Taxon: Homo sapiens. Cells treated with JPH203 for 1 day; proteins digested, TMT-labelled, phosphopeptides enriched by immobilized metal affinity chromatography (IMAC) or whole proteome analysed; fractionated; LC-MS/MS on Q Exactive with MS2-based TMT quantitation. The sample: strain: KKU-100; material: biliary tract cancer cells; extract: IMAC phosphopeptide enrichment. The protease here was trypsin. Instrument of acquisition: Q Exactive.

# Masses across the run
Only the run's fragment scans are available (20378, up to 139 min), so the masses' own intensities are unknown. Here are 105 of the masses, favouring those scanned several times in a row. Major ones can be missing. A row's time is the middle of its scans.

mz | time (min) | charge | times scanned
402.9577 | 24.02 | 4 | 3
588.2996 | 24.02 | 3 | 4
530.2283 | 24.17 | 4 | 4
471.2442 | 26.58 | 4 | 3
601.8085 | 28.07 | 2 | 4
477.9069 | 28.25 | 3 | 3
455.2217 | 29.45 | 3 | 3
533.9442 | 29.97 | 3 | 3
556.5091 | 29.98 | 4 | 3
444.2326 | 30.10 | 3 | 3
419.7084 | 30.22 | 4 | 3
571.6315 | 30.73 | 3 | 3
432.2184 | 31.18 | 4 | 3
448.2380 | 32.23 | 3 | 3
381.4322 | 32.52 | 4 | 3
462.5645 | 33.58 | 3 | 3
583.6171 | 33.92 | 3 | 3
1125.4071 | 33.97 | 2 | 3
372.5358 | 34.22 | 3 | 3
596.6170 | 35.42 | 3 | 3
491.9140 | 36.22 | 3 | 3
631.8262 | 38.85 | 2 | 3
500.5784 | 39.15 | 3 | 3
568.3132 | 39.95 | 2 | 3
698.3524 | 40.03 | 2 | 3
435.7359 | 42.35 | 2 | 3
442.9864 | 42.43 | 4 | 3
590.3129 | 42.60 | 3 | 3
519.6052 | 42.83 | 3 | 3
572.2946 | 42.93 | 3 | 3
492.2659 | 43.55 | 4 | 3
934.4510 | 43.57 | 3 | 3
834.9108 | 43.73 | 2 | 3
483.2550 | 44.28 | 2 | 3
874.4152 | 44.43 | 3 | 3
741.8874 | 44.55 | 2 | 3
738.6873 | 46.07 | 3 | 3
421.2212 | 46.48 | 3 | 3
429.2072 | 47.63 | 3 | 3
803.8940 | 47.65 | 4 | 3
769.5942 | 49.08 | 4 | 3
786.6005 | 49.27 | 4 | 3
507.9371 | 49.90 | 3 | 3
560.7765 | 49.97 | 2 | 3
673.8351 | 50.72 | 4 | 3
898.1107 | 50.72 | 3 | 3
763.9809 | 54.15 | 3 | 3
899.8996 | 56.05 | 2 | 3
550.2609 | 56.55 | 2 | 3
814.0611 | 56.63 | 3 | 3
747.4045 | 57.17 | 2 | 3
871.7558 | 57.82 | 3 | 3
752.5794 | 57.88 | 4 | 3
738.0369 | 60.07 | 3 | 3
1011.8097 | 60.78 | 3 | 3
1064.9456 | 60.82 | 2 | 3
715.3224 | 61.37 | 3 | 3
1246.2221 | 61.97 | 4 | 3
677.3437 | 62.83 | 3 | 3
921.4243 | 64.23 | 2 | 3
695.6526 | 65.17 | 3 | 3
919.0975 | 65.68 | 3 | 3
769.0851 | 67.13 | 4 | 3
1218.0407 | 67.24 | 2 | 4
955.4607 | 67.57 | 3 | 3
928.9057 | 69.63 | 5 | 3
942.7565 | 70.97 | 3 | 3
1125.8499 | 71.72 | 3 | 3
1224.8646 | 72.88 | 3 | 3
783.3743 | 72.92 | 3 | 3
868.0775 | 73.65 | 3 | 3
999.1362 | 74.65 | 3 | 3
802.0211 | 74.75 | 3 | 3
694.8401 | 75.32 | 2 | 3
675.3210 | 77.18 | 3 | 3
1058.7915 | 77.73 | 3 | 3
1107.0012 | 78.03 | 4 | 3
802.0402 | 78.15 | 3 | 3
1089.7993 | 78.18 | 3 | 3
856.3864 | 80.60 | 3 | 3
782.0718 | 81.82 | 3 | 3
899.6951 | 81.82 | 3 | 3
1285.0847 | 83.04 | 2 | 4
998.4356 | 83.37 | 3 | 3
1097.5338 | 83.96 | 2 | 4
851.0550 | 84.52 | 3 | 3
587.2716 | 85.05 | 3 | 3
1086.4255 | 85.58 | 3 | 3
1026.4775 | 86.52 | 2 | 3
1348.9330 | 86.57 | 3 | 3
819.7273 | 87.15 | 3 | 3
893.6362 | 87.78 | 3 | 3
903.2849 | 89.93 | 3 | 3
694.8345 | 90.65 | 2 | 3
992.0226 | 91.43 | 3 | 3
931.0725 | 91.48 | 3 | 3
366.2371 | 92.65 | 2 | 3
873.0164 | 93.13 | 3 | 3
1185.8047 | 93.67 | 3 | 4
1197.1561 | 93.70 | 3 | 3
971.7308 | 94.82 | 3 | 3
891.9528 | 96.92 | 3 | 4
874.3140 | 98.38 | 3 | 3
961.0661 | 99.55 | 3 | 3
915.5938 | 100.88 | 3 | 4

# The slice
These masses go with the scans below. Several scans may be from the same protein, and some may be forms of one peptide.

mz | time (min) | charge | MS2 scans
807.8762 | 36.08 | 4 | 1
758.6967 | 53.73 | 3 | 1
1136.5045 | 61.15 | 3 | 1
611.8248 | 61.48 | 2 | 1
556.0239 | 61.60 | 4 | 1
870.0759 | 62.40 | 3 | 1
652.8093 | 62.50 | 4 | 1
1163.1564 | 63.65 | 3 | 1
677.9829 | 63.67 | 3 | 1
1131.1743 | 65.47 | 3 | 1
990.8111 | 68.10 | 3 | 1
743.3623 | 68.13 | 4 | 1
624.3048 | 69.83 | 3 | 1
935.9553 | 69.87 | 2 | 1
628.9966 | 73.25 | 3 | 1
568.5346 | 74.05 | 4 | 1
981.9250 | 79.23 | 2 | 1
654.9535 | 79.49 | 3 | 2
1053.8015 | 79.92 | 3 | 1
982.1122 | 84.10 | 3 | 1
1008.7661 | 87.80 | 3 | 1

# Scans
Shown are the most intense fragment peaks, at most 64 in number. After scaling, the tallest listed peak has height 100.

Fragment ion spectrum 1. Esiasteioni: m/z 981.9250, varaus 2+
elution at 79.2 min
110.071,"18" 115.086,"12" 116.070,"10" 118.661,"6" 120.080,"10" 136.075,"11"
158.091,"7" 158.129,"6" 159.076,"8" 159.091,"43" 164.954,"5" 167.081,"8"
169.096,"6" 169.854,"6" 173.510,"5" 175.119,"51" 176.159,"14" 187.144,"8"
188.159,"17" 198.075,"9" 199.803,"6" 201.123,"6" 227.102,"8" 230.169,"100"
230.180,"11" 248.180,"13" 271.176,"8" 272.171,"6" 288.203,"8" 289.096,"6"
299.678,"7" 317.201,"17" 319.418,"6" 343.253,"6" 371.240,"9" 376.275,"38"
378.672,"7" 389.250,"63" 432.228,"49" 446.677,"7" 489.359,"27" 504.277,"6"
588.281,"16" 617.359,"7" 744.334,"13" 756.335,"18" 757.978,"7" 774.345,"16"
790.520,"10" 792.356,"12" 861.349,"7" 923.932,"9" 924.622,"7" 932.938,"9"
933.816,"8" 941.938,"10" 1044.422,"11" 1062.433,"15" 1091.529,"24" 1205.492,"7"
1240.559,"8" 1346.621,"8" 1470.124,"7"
Suggested sequence: (+229.16)-SDSS(+79.97)ADC(+57.02)QWLDTLR (fairly high, 90%); (+229.16)-SDS(+79.97)SADC(+57.02)QWLDTLR (very low, 10%)
Peak labels, assuming the first: 158.091 y1-NH3; 159.091 W immonium; 175.119 y1; 230.169 whole tag; 271.176 y2-NH3; 288.203 y2; 317.201 b1; 371.240 y3-H2O; 389.250 y3; 432.228 b2; 504.277 y4; 588.281 b4-H3PO4; 617.359 y5; 774.345 b6-H3PO4; 932.938 prec-H3PO4^2; 1062.433 b8-H3PO4; 1091.529 y8; 1346.621 y11-H3PO4

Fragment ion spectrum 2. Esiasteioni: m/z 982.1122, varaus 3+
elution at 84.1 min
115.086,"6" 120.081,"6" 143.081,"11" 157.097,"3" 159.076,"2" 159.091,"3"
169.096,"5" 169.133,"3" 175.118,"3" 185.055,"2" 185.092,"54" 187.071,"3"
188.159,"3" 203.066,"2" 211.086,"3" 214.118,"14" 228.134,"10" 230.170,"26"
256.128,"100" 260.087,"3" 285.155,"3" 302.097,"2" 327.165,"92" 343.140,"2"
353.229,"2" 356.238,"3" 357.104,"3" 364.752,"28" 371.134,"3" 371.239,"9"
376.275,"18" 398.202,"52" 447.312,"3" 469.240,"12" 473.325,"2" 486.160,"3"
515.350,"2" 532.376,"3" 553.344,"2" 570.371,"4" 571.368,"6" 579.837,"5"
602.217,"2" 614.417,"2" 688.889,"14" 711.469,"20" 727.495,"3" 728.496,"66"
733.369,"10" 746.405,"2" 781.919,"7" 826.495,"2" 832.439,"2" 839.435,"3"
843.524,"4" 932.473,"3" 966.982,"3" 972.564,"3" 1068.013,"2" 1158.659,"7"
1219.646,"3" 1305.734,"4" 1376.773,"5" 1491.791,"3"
Suggested sequence: (+42.01)-AAAAAAAGDSDS(+79.97)WDADAFSVEDPVRK(+229.16) (fairly high, 90%); (+42.01)-AAAAAAAGDS(+79.97)DSWDADAFSVEDPVRK(+229.16) (very low, 5%)
Peak labels, assuming the first: 115.086 int AA-CO; 120.081 F immonium; 143.081 int AA; 157.097 a2; 159.076 int DA-CO; 159.091 W immonium; 185.055 int DS-H2O; 185.092 b2; 187.071 int DA; 203.066 int DS; 214.118 int AAA; 228.134 a3; 230.170 whole tag; 256.128 b3; 260.087 int GDS; 285.155 int AAAA; 302.097 int DAD; 327.165 b4; 353.229 int PVR; 356.238 y4-NH3^2; 364.752 y4^2; 376.275 y1; 398.202 b5; 469.240 b6; 515.350 y2-NH3; 532.376 y2; 579.837 y8^2; 614.417 y3-NH3; 688.889 y10^2; 711.469 y4-NH3; 728.496 y4; 746.405 y11^2; 781.919 y12^2; 826.495 y5-NH3; 839.435 y13^2; 843.524 y5; 932.473 y14^2; 966.982 y15-H3PO4^2; 972.564 y6; 1068.013 y17-H3PO4^2; 1158.659 y8; 1305.734 y9; 1376.773 y10; 1491.791 y11

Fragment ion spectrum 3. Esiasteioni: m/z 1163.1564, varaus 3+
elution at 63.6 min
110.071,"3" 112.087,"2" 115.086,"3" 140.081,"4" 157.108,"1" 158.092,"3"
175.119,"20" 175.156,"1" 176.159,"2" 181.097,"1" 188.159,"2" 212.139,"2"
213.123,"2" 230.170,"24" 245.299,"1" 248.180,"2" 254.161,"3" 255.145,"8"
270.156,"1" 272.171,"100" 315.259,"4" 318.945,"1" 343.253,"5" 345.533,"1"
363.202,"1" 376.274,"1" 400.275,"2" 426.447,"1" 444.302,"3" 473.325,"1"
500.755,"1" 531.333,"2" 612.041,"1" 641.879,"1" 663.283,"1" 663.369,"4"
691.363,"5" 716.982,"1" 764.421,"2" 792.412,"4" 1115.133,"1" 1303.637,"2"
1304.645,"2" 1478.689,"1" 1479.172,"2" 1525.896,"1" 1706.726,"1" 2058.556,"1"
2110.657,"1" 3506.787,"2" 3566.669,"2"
Suggested sequence: (+229.16)-LTSC(+57.02)TPGLEDEK(+229.16)EAS(+79.97)ENET(+79.97)DM(+15.99)EDPR (fairly high, 90%)
Peak labels: 112.087 R-NH3 immonium; 157.108 y1-H2O; 158.092 y1-NH3; 175.119 y1; 230.170 whole tag; 254.161 y2-H2O; 255.145 y2-NH3; 272.171 y2; 315.259 a1; 343.253 b1; 444.302 b2; 531.333 b3; 663.369 a4; 691.363 b4; 764.421 a5; 792.412 b5; 1303.637 b10; 1304.645 b10+i

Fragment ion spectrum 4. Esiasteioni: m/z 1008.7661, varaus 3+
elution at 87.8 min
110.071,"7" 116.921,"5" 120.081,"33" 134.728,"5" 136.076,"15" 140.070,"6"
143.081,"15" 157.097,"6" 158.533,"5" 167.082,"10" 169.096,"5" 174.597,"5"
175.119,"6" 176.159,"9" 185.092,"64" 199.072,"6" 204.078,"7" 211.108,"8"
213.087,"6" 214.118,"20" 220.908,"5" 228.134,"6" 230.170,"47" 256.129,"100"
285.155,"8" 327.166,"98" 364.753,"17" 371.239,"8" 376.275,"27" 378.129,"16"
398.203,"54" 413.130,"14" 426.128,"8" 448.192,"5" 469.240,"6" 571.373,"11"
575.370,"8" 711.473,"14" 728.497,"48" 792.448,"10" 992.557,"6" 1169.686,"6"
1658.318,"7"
Suggested sequence: (+42.01)-AAAAAAAGDS(+79.97)DSWDADAFS(+79.97)VEDPVRK(+229.16) (very low, 35%); (+42.01)-AAAAAAAGDSDS(+79.97)WDADAFS(+79.97)VEDPVRK(+229.16) (very low, 30%); (+42.01)-AAAAAAAGDS(+79.97)DS(+79.97)WDADAFSVEDPVRK(+229.16) (very low, 25%)
Peak labels, assuming the first: 120.081 F immonium; 143.081 int AA; 157.097 a2; 167.082 b2-H2O; 185.092 b2; 213.087 int DP; 214.118 int AAA; 228.134 a3; 230.170 whole tag; 256.129 b3; 285.155 int AAAA; 327.166 b4; 364.753 y4^2; 376.275 y1; 398.203 b5; 469.240 b6; 711.473 y4-NH3; 728.497 y4

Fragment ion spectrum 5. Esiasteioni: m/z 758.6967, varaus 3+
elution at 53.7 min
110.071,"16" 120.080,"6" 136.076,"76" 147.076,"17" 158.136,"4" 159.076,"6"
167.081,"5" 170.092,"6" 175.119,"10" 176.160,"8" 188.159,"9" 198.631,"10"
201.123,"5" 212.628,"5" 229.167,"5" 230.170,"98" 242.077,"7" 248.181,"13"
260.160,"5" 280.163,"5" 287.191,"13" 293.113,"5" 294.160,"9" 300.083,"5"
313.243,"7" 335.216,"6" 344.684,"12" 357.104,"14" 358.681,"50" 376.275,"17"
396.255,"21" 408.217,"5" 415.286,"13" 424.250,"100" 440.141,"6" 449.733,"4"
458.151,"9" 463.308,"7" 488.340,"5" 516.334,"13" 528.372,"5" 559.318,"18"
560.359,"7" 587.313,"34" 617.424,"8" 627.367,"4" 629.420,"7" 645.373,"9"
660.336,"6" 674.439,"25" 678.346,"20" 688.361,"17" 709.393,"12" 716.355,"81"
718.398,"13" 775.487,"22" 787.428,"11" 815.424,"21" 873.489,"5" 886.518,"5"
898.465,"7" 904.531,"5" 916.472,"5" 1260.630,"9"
Suggested sequence: (+229.16)-GHYEVTGS(+79.97)DDETGK(+229.16)LQ (fairly high, 85%); (+229.16)-GHYEVT(+79.97)GSDDETGK(+229.16)LQ (very low, 10%)
Peak labels, assuming the first: 110.071 H immonium; 136.076 Y immonium; 147.076 y1; 159.076 int TG; 201.123 int VT; 212.628 b2^2; 230.170 whole tag; 260.160 y2; 287.191 b1; 293.113 int YE; 294.160 b3^2; 358.681 b4^2; 396.255 a2; 408.217 b5^2; 415.286 int GK(+229.16); 424.250 b2; 449.733 b6-H2O^2; 516.334 int TGK(+229.16); 528.372 int GK(+229.16)L; 559.318 a3; 587.313 b3; 617.424 y3; 629.420 int TGK(+229.16)L; 645.373 int ETGK(+229.16); 674.439 y4; 688.361 a4; 716.355 b4; 775.487 y5; 787.428 a5; 815.424 b5; 886.518 y6-H2O; 898.465 b6-H2O; 904.531 y6; 916.472 b6; 1260.630 y10-H3PO4

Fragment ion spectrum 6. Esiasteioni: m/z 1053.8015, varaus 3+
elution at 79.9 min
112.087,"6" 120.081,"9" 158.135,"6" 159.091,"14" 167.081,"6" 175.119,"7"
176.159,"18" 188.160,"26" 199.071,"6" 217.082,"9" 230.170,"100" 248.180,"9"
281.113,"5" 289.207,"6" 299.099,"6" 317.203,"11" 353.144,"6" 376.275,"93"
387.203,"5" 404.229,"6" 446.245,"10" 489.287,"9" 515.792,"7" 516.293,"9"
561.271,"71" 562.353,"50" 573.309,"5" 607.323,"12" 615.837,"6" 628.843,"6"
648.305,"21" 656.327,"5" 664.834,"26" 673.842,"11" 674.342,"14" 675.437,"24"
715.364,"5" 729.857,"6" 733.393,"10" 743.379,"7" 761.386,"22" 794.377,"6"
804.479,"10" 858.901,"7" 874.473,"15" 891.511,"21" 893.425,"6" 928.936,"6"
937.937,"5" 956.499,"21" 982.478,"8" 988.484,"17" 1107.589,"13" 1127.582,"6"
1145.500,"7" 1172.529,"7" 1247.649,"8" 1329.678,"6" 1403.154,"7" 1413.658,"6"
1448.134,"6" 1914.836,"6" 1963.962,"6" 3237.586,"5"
Suggested sequence: (+229.16)-SEDSLLRNS(+79.97)DEEES(+79.97)ASESELWK(+229.16) as its M+1 isotope (fairly high, 95%)
Peak labels: 112.087 R-NH3 immonium; 159.091 W immonium; 199.071 int SE-H2O; 217.082 int SE; 230.170 whole tag; 289.207 a1; 317.203 b1; 376.275 y1; 446.245 b2; 515.792 b7^2; 516.293 b7^2+i; 561.271 b3; 562.353 y2; 607.323 b9-H3PO4^2; 648.305 b4; 664.834 b10-H3PO4^2; 675.437 y3; 733.393 a5; 743.379 b5-H2O; 761.386 b5; 804.479 y4; 874.473 b6; 891.511 y5; 1107.589 y7; 1127.582 b8-NH3; 1247.649 y9-H3PO4

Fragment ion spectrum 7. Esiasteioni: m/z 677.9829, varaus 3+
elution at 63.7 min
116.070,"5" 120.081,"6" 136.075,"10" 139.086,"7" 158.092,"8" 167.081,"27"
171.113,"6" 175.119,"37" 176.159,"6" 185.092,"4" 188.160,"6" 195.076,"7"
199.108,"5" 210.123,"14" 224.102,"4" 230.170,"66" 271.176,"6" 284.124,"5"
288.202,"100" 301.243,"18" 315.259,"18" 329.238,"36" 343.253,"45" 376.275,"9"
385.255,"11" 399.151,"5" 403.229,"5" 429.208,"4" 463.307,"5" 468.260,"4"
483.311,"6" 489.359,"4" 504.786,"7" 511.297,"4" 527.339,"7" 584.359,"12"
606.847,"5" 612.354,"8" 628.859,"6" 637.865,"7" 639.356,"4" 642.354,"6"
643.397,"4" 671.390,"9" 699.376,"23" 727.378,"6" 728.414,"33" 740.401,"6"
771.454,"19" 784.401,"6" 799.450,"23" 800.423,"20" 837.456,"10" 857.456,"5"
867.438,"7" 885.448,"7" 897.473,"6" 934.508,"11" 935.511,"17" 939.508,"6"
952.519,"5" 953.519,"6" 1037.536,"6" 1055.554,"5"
Suggested sequence: (+229.16)-LPSGSGAAS(+79.97)PTGS(+79.97)AVDIR (high, 98%)
Peak labels: 158.092 y1-NH3; 167.081 int PS-H2O; 171.113 int AV; 175.119 y1; 185.092 int PS; 199.108 int PT; 230.170 whole tag; 271.176 y2-NH3; 288.202 y2; 315.259 a1; 343.253 b1; 403.229 y3; 527.339 b3; 584.359 b4; 642.354 y6-H3PO4; 643.397 a5; 671.390 b5; 699.376 y7-H3PO4; 728.414 b6; 771.454 a7; 799.450 b7; 800.423 y8-H3PO4; 897.473 y9-H3PO4; 939.508 b9-H3PO4

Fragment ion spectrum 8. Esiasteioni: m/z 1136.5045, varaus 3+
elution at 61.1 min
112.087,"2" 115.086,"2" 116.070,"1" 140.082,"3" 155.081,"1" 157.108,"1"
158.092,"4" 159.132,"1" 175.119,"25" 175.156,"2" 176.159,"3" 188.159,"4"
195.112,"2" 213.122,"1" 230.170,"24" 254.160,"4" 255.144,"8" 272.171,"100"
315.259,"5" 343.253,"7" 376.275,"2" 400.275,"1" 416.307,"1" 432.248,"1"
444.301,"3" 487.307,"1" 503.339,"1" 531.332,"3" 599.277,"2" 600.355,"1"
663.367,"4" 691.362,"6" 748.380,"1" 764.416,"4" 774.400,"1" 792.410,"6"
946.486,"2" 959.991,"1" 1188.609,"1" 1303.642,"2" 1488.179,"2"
Suggested sequence: (+229.16)-LTSC(+57.02)TPGLEDEK(+229.16)EAS(+79.97)ENETDM(+15.99)EDPR (low, 45%); (+229.16)-LTSC(+57.02)TPGLEDEK(+229.16)EASENET(+79.97)DM(+15.99)EDPR (low, 40%)
Peak labels, assuming the first: 112.087 R-NH3 immonium; 155.081 int PG; 157.108 y1-H2O; 158.092 y1-NH3; 175.119 y1; 230.170 whole tag; 254.160 y2-H2O; 255.144 y2-NH3; 272.171 y2; 315.259 a1; 343.253 b1; 416.307 a2; 444.301 b2; 487.307 int EK(+229.16); 503.339 a3; 531.332 b3; 599.277 y5-CH4SO; 663.367 a4; 691.362 b4; 764.416 a5; 774.400 b5-H2O; 792.410 b5; 946.486 b7; 959.991 b13^2; 1188.609 b9; 1303.642 b10

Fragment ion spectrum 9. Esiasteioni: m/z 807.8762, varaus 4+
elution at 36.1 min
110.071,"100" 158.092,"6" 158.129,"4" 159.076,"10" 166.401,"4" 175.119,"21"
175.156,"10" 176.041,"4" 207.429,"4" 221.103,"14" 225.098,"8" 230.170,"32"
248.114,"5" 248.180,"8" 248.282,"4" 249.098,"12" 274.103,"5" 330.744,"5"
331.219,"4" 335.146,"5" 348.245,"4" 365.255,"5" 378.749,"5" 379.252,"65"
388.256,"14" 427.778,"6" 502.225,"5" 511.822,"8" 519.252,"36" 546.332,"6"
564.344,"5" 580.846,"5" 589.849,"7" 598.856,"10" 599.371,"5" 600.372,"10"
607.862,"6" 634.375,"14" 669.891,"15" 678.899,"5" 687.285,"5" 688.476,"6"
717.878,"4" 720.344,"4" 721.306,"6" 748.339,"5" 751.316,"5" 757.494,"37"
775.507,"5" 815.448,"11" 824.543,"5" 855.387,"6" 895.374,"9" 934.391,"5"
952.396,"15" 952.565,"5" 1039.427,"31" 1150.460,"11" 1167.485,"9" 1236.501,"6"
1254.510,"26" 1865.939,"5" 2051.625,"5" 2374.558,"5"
Suggested sequence: (+229.16)-TK(+229.16)S(+79.97)PPASSAASADQHSQSGSSSDNTER (medium, 75%); (+229.16)-TK(+229.16)SPPASSAASADQHS(+79.97)QSGSSSDNTER (very low, 15%); (+229.16)-TK(+229.16)SPPASS(+79.97)AASADQHSQSGSSSDNTER (very low, 10%)
Peak labels, assuming the first: 110.071 H immonium; 158.092 y1-NH3; 159.076 int AS; 175.119 y1; 225.098 int HS; 230.170 whole tag; 274.103 int SAD; 331.219 b1; 379.252 b3-H3PO4^2; 427.778 b4-H3PO4^2; 502.225 y4-NH3; 511.822 b6-H3PO4^2; 519.252 y4; 598.856 b8-H3PO4^2; 634.375 b9-H3PO4^2; 669.891 b10-H3PO4^2; 687.285 y13-H2O^2; 688.476 b2; 721.306 y6; 751.316 y14-H2O^2; 757.494 b3-H3PO4; 895.374 y8; 934.391 y9-H2O; 952.396 y9; 1039.427 y10; 1150.460 y11-NH3; 1167.485 y11; 1236.501 y12-H2O; 1254.510 y12

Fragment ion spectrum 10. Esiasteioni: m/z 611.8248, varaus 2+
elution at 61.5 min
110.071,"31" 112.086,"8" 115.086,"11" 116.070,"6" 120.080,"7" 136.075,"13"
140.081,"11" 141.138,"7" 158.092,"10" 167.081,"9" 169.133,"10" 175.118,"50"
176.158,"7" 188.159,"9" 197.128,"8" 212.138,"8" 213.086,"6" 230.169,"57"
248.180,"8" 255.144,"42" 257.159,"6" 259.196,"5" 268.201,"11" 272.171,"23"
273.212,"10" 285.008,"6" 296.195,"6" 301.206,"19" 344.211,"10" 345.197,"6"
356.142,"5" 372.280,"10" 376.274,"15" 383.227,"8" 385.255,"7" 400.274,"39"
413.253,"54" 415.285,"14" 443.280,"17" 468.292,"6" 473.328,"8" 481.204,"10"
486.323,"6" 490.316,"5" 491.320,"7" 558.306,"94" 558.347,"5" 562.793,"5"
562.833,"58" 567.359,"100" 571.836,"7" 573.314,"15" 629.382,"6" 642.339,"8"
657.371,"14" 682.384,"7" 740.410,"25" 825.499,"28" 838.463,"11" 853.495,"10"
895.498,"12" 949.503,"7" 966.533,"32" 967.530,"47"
Suggested sequence: (+229.16)-GGVDVT(+79.97)LPR (high, 99%)
Peak labels: 112.086 R-NH3 immonium; 158.092 y1-NH3; 175.118 y1; 230.169 whole tag; 255.144 y2-NH3; 259.196 a1; 272.171 y2; 344.211 b2; 385.255 y3; 415.285 a3; 443.280 b3; 468.292 y4-H3PO4; 558.306 b4; 562.833 prec-H3PO4^2; 567.359 y5-H3PO4; 629.382 a5; 657.371 b5; 682.384 y6-H3PO4; 740.410 b6-H3PO4; 853.495 b7-H3PO4

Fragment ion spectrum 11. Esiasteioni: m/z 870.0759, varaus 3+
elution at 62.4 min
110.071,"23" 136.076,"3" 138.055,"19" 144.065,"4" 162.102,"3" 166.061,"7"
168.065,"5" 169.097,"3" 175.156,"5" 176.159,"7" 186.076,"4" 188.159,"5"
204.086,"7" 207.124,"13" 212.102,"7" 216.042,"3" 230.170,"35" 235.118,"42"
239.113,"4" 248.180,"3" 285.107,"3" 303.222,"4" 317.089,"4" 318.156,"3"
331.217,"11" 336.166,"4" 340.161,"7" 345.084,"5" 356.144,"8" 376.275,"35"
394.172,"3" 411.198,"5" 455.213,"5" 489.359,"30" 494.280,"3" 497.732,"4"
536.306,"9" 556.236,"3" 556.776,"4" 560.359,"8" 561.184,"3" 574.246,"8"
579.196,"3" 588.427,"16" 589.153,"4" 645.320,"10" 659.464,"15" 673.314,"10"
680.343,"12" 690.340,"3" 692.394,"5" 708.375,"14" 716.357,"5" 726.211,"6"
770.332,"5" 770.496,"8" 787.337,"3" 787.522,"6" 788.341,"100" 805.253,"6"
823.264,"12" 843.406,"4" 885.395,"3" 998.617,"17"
Suggested sequence: (+229.16)-TY(+79.97)VDPHT(+79.97)YEDPNQAVLK(+229.16) (low, 55%); (+229.16)-TY(+79.97)VDPHTY(+79.97)EDPNQAVLK(+229.16) (low, 45%)
Peak labels, assuming the first: 110.071 H immonium; 136.076 Y immonium; 207.124 int PH-CO; 212.102 int PN; 216.042 Y(ph) immonium; 230.170 whole tag; 235.118 int PH; 303.222 a1; 317.089 int T(+79.97)Y-CO; 331.217 b1; 340.161 int PNQ; 345.084 int T(+79.97)Y; 376.275 y1; 411.198 int PNQA; 489.359 y2; 556.236 b2-H2O; 574.246 b2; 579.196 int PHT(+79.97)Y; 588.427 y3; 589.153 int T(+79.97)YED; 645.320 a3; 659.464 y4; 673.314 b3; 770.332 b4-H2O; 770.496 y5-NH3; 787.522 y5; 788.341 b4; 823.264 int PHT(+79.97)YED; 885.395 b5; 998.617 y7

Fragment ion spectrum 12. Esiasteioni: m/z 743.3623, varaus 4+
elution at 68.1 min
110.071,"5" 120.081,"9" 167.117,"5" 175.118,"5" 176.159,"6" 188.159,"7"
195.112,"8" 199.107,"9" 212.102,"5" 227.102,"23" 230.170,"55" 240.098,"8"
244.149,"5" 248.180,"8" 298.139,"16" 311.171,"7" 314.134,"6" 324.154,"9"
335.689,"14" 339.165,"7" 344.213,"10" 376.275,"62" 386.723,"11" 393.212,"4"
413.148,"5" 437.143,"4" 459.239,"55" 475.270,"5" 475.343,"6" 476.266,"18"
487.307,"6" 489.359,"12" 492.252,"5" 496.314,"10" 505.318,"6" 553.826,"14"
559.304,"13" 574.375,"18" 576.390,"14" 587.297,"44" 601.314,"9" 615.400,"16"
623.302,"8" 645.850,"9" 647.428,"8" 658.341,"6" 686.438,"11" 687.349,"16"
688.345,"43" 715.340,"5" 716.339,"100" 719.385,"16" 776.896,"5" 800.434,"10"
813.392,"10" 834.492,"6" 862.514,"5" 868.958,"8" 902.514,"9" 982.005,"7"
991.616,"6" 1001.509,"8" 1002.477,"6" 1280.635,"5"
Suggested sequence: (+229.16)-NDQEPPPEALDFS(+79.97)DDEK(+229.16)EK(+229.16) (high, 99%)
Peak labels: 120.081 F immonium; 167.117 int PP-CO; 195.112 int PP; 199.107 int EP-CO; 227.102 int EP; 230.170 whole tag; 298.139 int PEA; 324.154 int EPP; 344.213 b1; 376.275 y1; 459.239 b2; 487.307 y2-H2O; 496.314 y4^2; 505.318 y2; 553.826 y5^2; 559.304 a3; 587.297 b3; 623.302 int PPEALD; 645.850 y7-H3PO4^2; 688.345 a4; 716.339 b4; 719.385 y8-H3PO4^2; 776.896 y9-H3PO4^2; 813.392 b5; 868.958 y11-H3PO4^2; 982.005 y13-H3PO4^2; 991.616 y4

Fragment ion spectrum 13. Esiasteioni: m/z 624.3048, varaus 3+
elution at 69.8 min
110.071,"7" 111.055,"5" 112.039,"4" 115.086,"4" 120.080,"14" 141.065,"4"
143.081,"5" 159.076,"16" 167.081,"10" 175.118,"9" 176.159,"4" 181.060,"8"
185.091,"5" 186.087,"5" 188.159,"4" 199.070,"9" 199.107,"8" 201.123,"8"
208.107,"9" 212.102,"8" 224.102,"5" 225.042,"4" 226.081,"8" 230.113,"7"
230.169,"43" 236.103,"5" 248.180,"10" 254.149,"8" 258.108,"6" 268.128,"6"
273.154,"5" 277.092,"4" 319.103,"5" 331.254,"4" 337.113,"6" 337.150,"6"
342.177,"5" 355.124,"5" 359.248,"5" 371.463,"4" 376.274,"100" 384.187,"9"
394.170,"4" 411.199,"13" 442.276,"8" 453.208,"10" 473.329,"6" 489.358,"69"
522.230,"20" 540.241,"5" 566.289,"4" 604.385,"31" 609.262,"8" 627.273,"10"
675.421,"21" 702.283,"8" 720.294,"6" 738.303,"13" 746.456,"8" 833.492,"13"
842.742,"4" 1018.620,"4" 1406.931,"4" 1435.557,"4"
Suggested sequence: (+42.01)-SSSS(+79.97)PTGQIASAADIK(+229.16) (low, 45%); (+42.01)-S(+79.97)SSSPTGQIASAADIK(+229.16) (very low, 15%); (+42.01)-SS(+79.97)SSPTGQIASAADIK(+229.16) (very low, 10%); (+42.01)-SSSSPT(+79.97)GQIASAADIK(+229.16) (very low, 10%); none of these (very low, 20%)
Peak labels, assuming the first: 199.070 b2-H2O; 212.102 int ASA-H2O; 230.113 int ASA; 230.169 whole tag; 258.108 int AAD; 359.248 y1-NH3; 376.274 y1; 384.187 int PTGQ; 489.358 y2; 604.385 y3; 675.421 y4; 746.456 y5; 833.492 y6

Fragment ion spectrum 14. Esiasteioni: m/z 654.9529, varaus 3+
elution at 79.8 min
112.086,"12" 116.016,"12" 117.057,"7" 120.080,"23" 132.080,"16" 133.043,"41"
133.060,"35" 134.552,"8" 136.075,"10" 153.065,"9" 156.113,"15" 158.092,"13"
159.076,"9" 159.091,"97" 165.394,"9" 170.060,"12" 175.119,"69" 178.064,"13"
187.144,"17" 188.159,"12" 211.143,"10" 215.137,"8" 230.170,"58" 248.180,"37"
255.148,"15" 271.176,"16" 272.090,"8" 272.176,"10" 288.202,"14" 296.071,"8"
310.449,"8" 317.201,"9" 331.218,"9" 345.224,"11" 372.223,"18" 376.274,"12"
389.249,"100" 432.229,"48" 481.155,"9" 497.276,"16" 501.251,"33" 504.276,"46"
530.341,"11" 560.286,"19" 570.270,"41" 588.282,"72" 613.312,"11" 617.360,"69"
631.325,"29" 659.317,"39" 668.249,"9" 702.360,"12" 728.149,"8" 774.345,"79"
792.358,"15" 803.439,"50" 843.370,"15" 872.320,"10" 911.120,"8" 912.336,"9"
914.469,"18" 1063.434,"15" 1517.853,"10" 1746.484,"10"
The same neutral mass as scan 1, at another charge. A modification may sit on another residue here, which would move the fragments between the two sites. The peaks in common include scan 1's b1, b2, y1, y2, y3, y4 and y5.
Suggested sequence: (+229.16)-SDS(+79.97)SADC(+57.02)QWLDTLR (medium, 70%); (+229.16)-SDSS(+79.97)ADC(+57.02)QWLDTLR (very low, 25%)
Peak labels, assuming the first: 112.086 R-NH3 immonium; 133.043 C(cam) immonium; 158.092 y1-NH3; 159.076 int SA; 159.091 W immonium; 175.119 y1; 187.144 int TL-CO; 215.137 int TL; 230.170 whole tag; 271.176 y2-NH3; 288.202 y2; 317.201 b1; 372.223 y3-NH3; 389.249 y3; 432.229 b2; 501.251 b3-H3PO4; 504.276 y4; 588.282 b4-H3PO4; 617.360 y5; 659.317 b5-H3PO4; 668.249 b4-H2O; 774.345 b6-H3PO4; 803.439 y6; 872.320 b6; 914.469 y7-NH3

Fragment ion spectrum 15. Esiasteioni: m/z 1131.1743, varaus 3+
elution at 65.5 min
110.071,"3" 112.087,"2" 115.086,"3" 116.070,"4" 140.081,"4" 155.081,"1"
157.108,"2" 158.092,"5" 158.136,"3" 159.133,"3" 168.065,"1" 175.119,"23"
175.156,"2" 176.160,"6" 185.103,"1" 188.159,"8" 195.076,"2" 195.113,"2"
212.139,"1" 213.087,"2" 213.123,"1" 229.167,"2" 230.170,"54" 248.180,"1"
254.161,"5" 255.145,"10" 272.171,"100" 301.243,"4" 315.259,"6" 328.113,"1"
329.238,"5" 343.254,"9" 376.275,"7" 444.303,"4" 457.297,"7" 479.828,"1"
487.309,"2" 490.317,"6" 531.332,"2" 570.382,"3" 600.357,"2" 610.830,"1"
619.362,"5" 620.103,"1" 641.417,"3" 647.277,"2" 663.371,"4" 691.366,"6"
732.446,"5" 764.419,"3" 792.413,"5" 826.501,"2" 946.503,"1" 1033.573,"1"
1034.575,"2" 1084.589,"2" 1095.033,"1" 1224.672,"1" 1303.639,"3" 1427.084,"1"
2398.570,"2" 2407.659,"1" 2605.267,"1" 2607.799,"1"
Suggested sequence: (+229.16)-LTSC(+57.02)TPGLEDEK(+229.16)EAS(+79.97)ENETDMEDPR (low, 50%); (+229.16)-LTSC(+57.02)TPGLEDEK(+229.16)EASENET(+79.97)DMEDPR (low, 40%)
Peak labels, assuming the first: 112.087 R-NH3 immonium; 155.081 int PG; 157.108 y1-H2O; 158.092 y1-NH3; 175.119 y1; 213.087 int DP; 230.170 whole tag; 254.161 y2-H2O; 255.145 y2-NH3; 272.171 y2; 315.259 a1; 343.254 b1; 444.303 b2; 487.309 int EK(+229.16); 531.332 b3; 647.277 y5; 663.371 a4; 691.366 b4; 764.419 a5; 792.413 b5; 1303.639 b10

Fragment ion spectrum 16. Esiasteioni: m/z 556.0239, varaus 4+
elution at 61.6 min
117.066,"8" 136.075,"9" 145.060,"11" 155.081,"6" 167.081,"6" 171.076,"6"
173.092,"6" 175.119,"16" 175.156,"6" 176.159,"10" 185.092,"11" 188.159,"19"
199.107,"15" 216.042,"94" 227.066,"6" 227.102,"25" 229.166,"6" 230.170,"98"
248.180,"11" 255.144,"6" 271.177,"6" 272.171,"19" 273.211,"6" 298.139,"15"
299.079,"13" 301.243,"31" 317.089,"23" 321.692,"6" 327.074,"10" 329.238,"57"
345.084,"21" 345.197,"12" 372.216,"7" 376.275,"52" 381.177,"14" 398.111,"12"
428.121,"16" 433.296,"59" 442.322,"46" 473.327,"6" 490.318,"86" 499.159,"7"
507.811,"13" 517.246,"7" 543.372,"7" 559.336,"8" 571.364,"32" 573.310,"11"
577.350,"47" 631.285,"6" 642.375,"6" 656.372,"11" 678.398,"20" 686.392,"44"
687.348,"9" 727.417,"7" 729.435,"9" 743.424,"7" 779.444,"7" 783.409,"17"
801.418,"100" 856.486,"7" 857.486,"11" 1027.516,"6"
Suggested sequence: (+229.16)-VLEDDPEAT(+79.97)YTTSGGK(+229.16) (fairly high, 85%); (+229.16)-VLEDDPEATY(+79.97)TTSGGK(+229.16) (very low, 10%)
Peak labels, assuming the first: 117.066 int SG-CO; 136.075 Y immonium; 145.060 int SG; 199.107 int PE-CO; 227.102 int PE; 230.170 whole tag; 298.139 int PEA; 301.243 a1; 317.089 int T(+79.97)Y-CO; 327.074 int T(+79.97)Y-H2O; 329.238 b1; 345.084 int T(+79.97)Y; 376.275 y1; 433.296 y2; 442.322 b2; 490.318 y3; 543.372 a3; 559.336 y4-H2O; 571.364 b3; 577.350 y4; 678.398 y5; 686.392 b4; 779.444 y6; 783.409 b5-H2O; 801.418 b5; 1027.516 b7

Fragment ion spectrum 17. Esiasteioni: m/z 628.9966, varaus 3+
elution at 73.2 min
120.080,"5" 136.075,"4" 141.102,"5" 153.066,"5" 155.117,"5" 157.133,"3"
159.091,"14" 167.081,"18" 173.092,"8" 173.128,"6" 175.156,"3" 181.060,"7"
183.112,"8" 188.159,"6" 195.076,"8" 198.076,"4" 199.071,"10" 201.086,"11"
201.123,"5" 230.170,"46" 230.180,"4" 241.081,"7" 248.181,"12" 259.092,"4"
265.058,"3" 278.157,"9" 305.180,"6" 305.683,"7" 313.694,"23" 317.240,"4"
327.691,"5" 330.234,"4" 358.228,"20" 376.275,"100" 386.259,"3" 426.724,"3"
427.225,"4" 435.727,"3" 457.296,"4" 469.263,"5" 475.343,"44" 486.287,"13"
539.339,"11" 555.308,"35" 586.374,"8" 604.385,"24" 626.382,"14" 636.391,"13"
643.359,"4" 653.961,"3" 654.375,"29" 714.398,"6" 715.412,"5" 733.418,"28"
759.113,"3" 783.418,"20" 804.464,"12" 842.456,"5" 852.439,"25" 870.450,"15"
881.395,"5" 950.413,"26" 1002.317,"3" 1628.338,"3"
Suggested sequence: (+229.16)-QQS(+79.97)VESLAEEVK(+229.16) (high, 99%)
Peak labels: 173.092 int AE-CO; 173.128 int SL-CO; 183.112 int SL-H2O; 201.086 int AE; 201.123 int SL; 230.170 whole tag; 241.081 int EE-H2O; 259.092 int EE; 330.234 a1; 358.228 b1; 376.275 y1; 469.263 b2-NH3; 475.343 y2; 486.287 b2; 555.308 b3-H3PO4; 586.374 y3-H2O; 604.385 y3; 654.375 b4-H3PO4; 715.412 y4-H2O; 783.418 b5-H3PO4; 804.464 y5; 870.450 b6-H3PO4; 881.395 b5; 950.413 b6-H2O

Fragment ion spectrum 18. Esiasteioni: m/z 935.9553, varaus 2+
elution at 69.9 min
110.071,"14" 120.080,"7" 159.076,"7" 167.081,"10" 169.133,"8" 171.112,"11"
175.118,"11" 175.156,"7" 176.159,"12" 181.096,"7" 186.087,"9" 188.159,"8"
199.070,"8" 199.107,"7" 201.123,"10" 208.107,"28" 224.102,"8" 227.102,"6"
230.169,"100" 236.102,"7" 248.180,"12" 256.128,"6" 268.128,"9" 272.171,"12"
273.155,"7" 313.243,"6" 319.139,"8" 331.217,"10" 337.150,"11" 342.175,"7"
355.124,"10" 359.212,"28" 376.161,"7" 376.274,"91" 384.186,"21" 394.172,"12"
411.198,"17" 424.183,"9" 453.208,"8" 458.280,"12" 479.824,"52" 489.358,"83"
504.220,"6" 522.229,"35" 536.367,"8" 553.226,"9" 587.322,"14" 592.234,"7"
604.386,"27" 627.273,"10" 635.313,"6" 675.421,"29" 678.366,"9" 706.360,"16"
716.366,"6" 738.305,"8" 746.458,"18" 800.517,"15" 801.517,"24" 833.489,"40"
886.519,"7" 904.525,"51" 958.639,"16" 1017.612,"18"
Suggested sequence: (+42.01)-SSSS(+79.97)PTGQIASAADIK(+229.16) (low, 60%); (+42.01)-SS(+79.97)SSPTGQIASAADIK(+229.16) (very low, 10%); (+42.01)-S(+79.97)SSSPTGQIASAADIK(+229.16) (very low, 10%); (+42.01)-SSSSPT(+79.97)GQIASAADIK(+229.16) (very low, 10%)
Peak labels, assuming the first: 199.070 b2-H2O; 230.169 whole tag; 256.128 int PTG; 376.274 y1; 384.186 int PTGQ; 489.358 y2; 604.386 y3; 675.421 y4; 746.458 y5; 833.489 y6; 886.519 y7-H2O; 904.525 y7; 1017.612 y8

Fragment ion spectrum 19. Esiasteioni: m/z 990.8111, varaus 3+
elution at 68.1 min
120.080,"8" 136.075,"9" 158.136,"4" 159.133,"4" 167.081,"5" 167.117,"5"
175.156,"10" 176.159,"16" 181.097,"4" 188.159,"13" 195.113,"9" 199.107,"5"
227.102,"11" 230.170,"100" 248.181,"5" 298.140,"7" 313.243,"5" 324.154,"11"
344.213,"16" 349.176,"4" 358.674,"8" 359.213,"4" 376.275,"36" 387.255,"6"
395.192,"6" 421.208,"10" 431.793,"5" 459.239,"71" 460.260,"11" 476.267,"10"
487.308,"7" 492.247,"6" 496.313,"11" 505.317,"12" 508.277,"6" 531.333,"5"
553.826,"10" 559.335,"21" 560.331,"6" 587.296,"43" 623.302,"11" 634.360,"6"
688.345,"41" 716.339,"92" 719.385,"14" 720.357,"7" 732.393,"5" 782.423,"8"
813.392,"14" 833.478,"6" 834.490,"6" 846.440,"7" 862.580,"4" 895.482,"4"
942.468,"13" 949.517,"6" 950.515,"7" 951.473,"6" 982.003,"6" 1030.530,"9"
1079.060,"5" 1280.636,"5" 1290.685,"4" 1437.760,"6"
Same neutral mass as scan 12, in a different charge state and at about the same time. Shared peaks include that scan's b2, b3, b4, b5, y1, y2, y4^2 and y5^2.
Suggested sequence: (+229.16)-NDQEPPPEALDFS(+79.97)DDEK(+229.16)EK(+229.16) (high, 99%)
Peak labels: 120.080 F immonium; 167.117 int PP-CO; 195.113 int PP; 199.107 int EP-CO; 227.102 int EP; 230.170 whole tag; 298.140 int PEA; 324.154 int EPP; 344.213 b1; 376.275 y1; 395.192 int PPEA; 421.208 int EPPP; 431.793 y3^2; 459.239 b2; 487.308 y2-H2O; 492.247 int PPPEA; 496.313 y4^2; 505.317 y2; 508.277 int PPEAL; 553.826 y5^2; 587.296 b3; 623.302 int PPEALD; 688.345 a4; 716.339 b4; 719.385 y8-H3PO4^2; 813.392 b5; 862.580 y3; 982.003 y13-H3PO4^2; 1030.530 y14-H3PO4^2; 1079.060 y15-H3PO4^2; 1290.685 y7-H3PO4; 1437.760 y8-H3PO4

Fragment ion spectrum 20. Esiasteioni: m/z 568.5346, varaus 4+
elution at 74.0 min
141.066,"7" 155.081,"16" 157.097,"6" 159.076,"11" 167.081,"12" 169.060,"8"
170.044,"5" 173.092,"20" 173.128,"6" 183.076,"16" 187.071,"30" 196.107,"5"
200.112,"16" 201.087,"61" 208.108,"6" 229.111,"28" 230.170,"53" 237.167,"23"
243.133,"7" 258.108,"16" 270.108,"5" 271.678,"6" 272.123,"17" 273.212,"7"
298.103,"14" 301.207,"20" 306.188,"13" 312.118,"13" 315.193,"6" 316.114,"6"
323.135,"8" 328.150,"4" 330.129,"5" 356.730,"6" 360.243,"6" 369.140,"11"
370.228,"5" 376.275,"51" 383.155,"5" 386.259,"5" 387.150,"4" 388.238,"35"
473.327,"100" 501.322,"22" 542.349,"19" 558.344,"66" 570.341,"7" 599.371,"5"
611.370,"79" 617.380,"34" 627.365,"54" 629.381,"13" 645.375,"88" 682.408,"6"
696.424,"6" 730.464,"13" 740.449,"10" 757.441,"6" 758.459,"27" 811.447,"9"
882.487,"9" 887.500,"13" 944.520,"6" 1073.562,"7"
Suggested sequence: (+229.16)-ASLGSLEGEAEAEASS(+79.97)PK(+229.16) (high, 98%)
Peak labels: 141.066 int AS-H2O; 159.076 int AS; 169.060 int EG-H2O; 173.092 int EA-CO; 183.076 int EA-H2O; 187.071 int EG; 201.087 int EA; 230.170 whole tag; 237.167 y2^2; 243.133 int LE; 258.108 int GEA; 271.678 y3-H3PO4^2; 272.123 int AEA; 273.212 a1; 298.103 int EGE-H2O; 301.207 b1; 312.118 int EAE-H2O; 315.193 y4-H3PO4^2; 316.114 int EGE; 330.129 int EAE; 360.243 a2; 370.228 b2-H2O; 376.275 y1; 387.150 int EGEA; 388.238 b2; 473.327 y2; 501.322 b3; 542.349 y3-H3PO4; 558.344 b4; 617.380 a5; 627.365 b5-H2O; 629.381 y4-H3PO4; 645.375 b5; 730.464 a6; 740.449 b6-H2O; 758.459 b6; 887.500 b7; 944.520 b8; 1073.562 b9

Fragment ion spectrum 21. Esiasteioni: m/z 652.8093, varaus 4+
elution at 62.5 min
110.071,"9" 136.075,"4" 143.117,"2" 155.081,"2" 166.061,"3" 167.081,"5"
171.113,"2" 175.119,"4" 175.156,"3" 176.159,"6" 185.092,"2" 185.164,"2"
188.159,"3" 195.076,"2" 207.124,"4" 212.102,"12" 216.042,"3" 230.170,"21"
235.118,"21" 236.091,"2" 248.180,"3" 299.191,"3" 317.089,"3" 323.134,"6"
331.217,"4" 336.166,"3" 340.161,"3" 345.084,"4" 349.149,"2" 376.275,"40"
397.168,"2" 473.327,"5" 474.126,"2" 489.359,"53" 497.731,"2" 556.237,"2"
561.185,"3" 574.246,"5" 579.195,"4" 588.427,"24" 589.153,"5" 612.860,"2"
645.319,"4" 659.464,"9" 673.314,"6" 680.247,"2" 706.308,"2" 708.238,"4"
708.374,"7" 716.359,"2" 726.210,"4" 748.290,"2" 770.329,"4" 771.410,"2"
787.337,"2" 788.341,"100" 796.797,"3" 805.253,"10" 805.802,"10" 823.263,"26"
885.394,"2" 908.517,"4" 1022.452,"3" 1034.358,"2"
Suggested sequence: (+229.16)-TY(+79.97)VDPHTY(+79.97)EDPNQAVLK(+229.16) (low, 55%); (+229.16)-TY(+79.97)VDPHT(+79.97)YEDPNQAVLK(+229.16) (low, 40%)
Peak labels, assuming the first: 110.071 H immonium; 136.075 Y immonium; 143.117 int AV-CO; 171.113 int AV; 207.124 int PH-CO; 212.102 int PN; 216.042 Y(ph) immonium; 230.170 whole tag; 235.118 int PH; 317.089 int TY(+79.97)-CO; 331.217 b1; 336.166 int PHT; 340.161 int PNQ; 345.084 int TY(+79.97); 376.275 y1; 474.126 int TY(+79.97)E; 489.359 y2; 556.237 b2-H2O; 574.246 b2; 579.195 int PHTY(+79.97); 588.427 y3; 589.153 int TY(+79.97)ED; 645.319 a3; 659.464 y4; 673.314 b3; 708.238 int PHTY(+79.97)E; 748.290 b9^2; 770.329 b4-H2O; 788.341 b4; 796.797 b10-H2O^2; 805.802 b10^2; 823.263 int PHTY(+79.97)ED; 885.394 b5; 1022.452 b6

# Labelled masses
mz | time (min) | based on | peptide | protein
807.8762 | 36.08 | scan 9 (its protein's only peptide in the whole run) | (+229.16)-TK(+229.16)S(+79.97)PPASSAASADQHSQSGSSSDNTER (site uncertain) | YAF2 (rests on one peptide)
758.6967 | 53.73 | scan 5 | (+229.16)-GHYEVTGS(+79.97)DDETGK(+229.16)LQ (site uncertain) | AHNAK
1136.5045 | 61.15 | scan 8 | (+229.16)-LTSC(+57.02)TPGLEDEK(+229.16)EAS(+79.97)ENETDM(+15.99)EDPR (site uncertain) | SYNE2
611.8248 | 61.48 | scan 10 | (+229.16)-GGVDVT(+79.97)LPR | AHNAK
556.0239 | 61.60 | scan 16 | (+229.16)-VLEDDPEAT(+79.97)YTTSGGK(+229.16) (site uncertain) | EPHA2
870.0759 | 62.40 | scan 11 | (+229.16)-TY(+79.97)VDPHT(+79.97)YEDPNQAVLK(+229.16) (site uncertain) | EPHA2
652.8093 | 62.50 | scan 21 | (+229.16)-TY(+79.97)VDPHTY(+79.97)EDPNQAVLK(+229.16) (site uncertain) | EPHA2
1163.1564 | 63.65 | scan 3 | (+229.16)-LTSC(+57.02)TPGLEDEK(+229.16)EAS(+79.97)ENET(+79.97)DM(+15.99)EDPR | SYNE2
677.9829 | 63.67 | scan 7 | (+229.16)-LPSGSGAAS(+79.97)PTGS(+79.97)AVDIR | AHNAK
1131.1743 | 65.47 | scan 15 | (+229.16)-LTSC(+57.02)TPGLEDEK(+229.16)EAS(+79.97)ENETDMEDPR (site uncertain) | SYNE2
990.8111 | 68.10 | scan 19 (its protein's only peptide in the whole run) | (+229.16)-NDQEPPPEALDFS(+79.97)DDEK(+229.16)EK(+229.16) | NAF1 (rests on one peptide)
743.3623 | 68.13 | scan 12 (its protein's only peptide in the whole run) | (+229.16)-NDQEPPPEALDFS(+79.97)DDEK(+229.16)EK(+229.16) | NAF1 (rests on one peptide)
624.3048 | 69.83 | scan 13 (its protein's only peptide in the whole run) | (+42.01)-SSSS(+79.97)PTGQIASAADIK(+229.16) (only a guess) | SIX4, if the peptide is right (rests on one peptide)
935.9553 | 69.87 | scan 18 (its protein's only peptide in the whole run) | (+42.01)-SSSS(+79.97)PTGQIASAADIK(+229.16) (site uncertain) | SIX4 (rests on one peptide)
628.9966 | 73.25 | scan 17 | (+229.16)-QQS(+79.97)VESLAEEVK(+229.16) | SYNE2
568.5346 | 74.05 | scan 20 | (+229.16)-ASLGSLEGEAEAEASS(+79.97)PK(+229.16) | AHNAK
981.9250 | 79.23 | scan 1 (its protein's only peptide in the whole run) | (+229.16)-SDSS(+79.97)ADC(+57.02)QWLDTLR (site uncertain) | MAP3K20 (rests on one peptide)
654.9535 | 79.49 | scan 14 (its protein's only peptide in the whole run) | (+229.16)-SDS(+79.97)SADC(+57.02)QWLDTLR (site uncertain) | MAP3K20 (rests on one peptide)
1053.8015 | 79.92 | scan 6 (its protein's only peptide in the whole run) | (+229.16)-SEDSLLRNS(+79.97)DEEES(+79.97)ASESELWK(+229.16) as its M+1 isotope | FRA10AC1 (rests on one peptide)
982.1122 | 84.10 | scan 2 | (+42.01)-AAAAAAAGDSDS(+79.97)WDADAFSVEDPVRK(+229.16) (site uncertain) | EIF3J
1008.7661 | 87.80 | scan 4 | (+42.01)-AAAAAAAGDS(+79.97)DSWDADAFS(+79.97)VEDPVRK(+229.16) (site uncertain) | EIF3J

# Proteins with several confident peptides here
- Scans 3, 8, 15 and 17: 2 peptides of Nesprin-2 (SYNE2, Q8WXH0). These scans cover residues 2779-2790 and 6347-6371 of its 6885 residues.
- Scans 5, 7, 10 and 20: 4 peptides of Neuroblast differentiation-associated protein AHNAK (AHNAK, Q09666). These scans cover residues 208-225, 585-593, 5748-5765 and 5834-5849 of its 5890 residues.
- Scans 11, 16 and 21: 2 peptides of Ephrin type-A receptor 2 (EPHA2, P29317). These scans cover residues 587-603 and 763-778 of its 976 residues.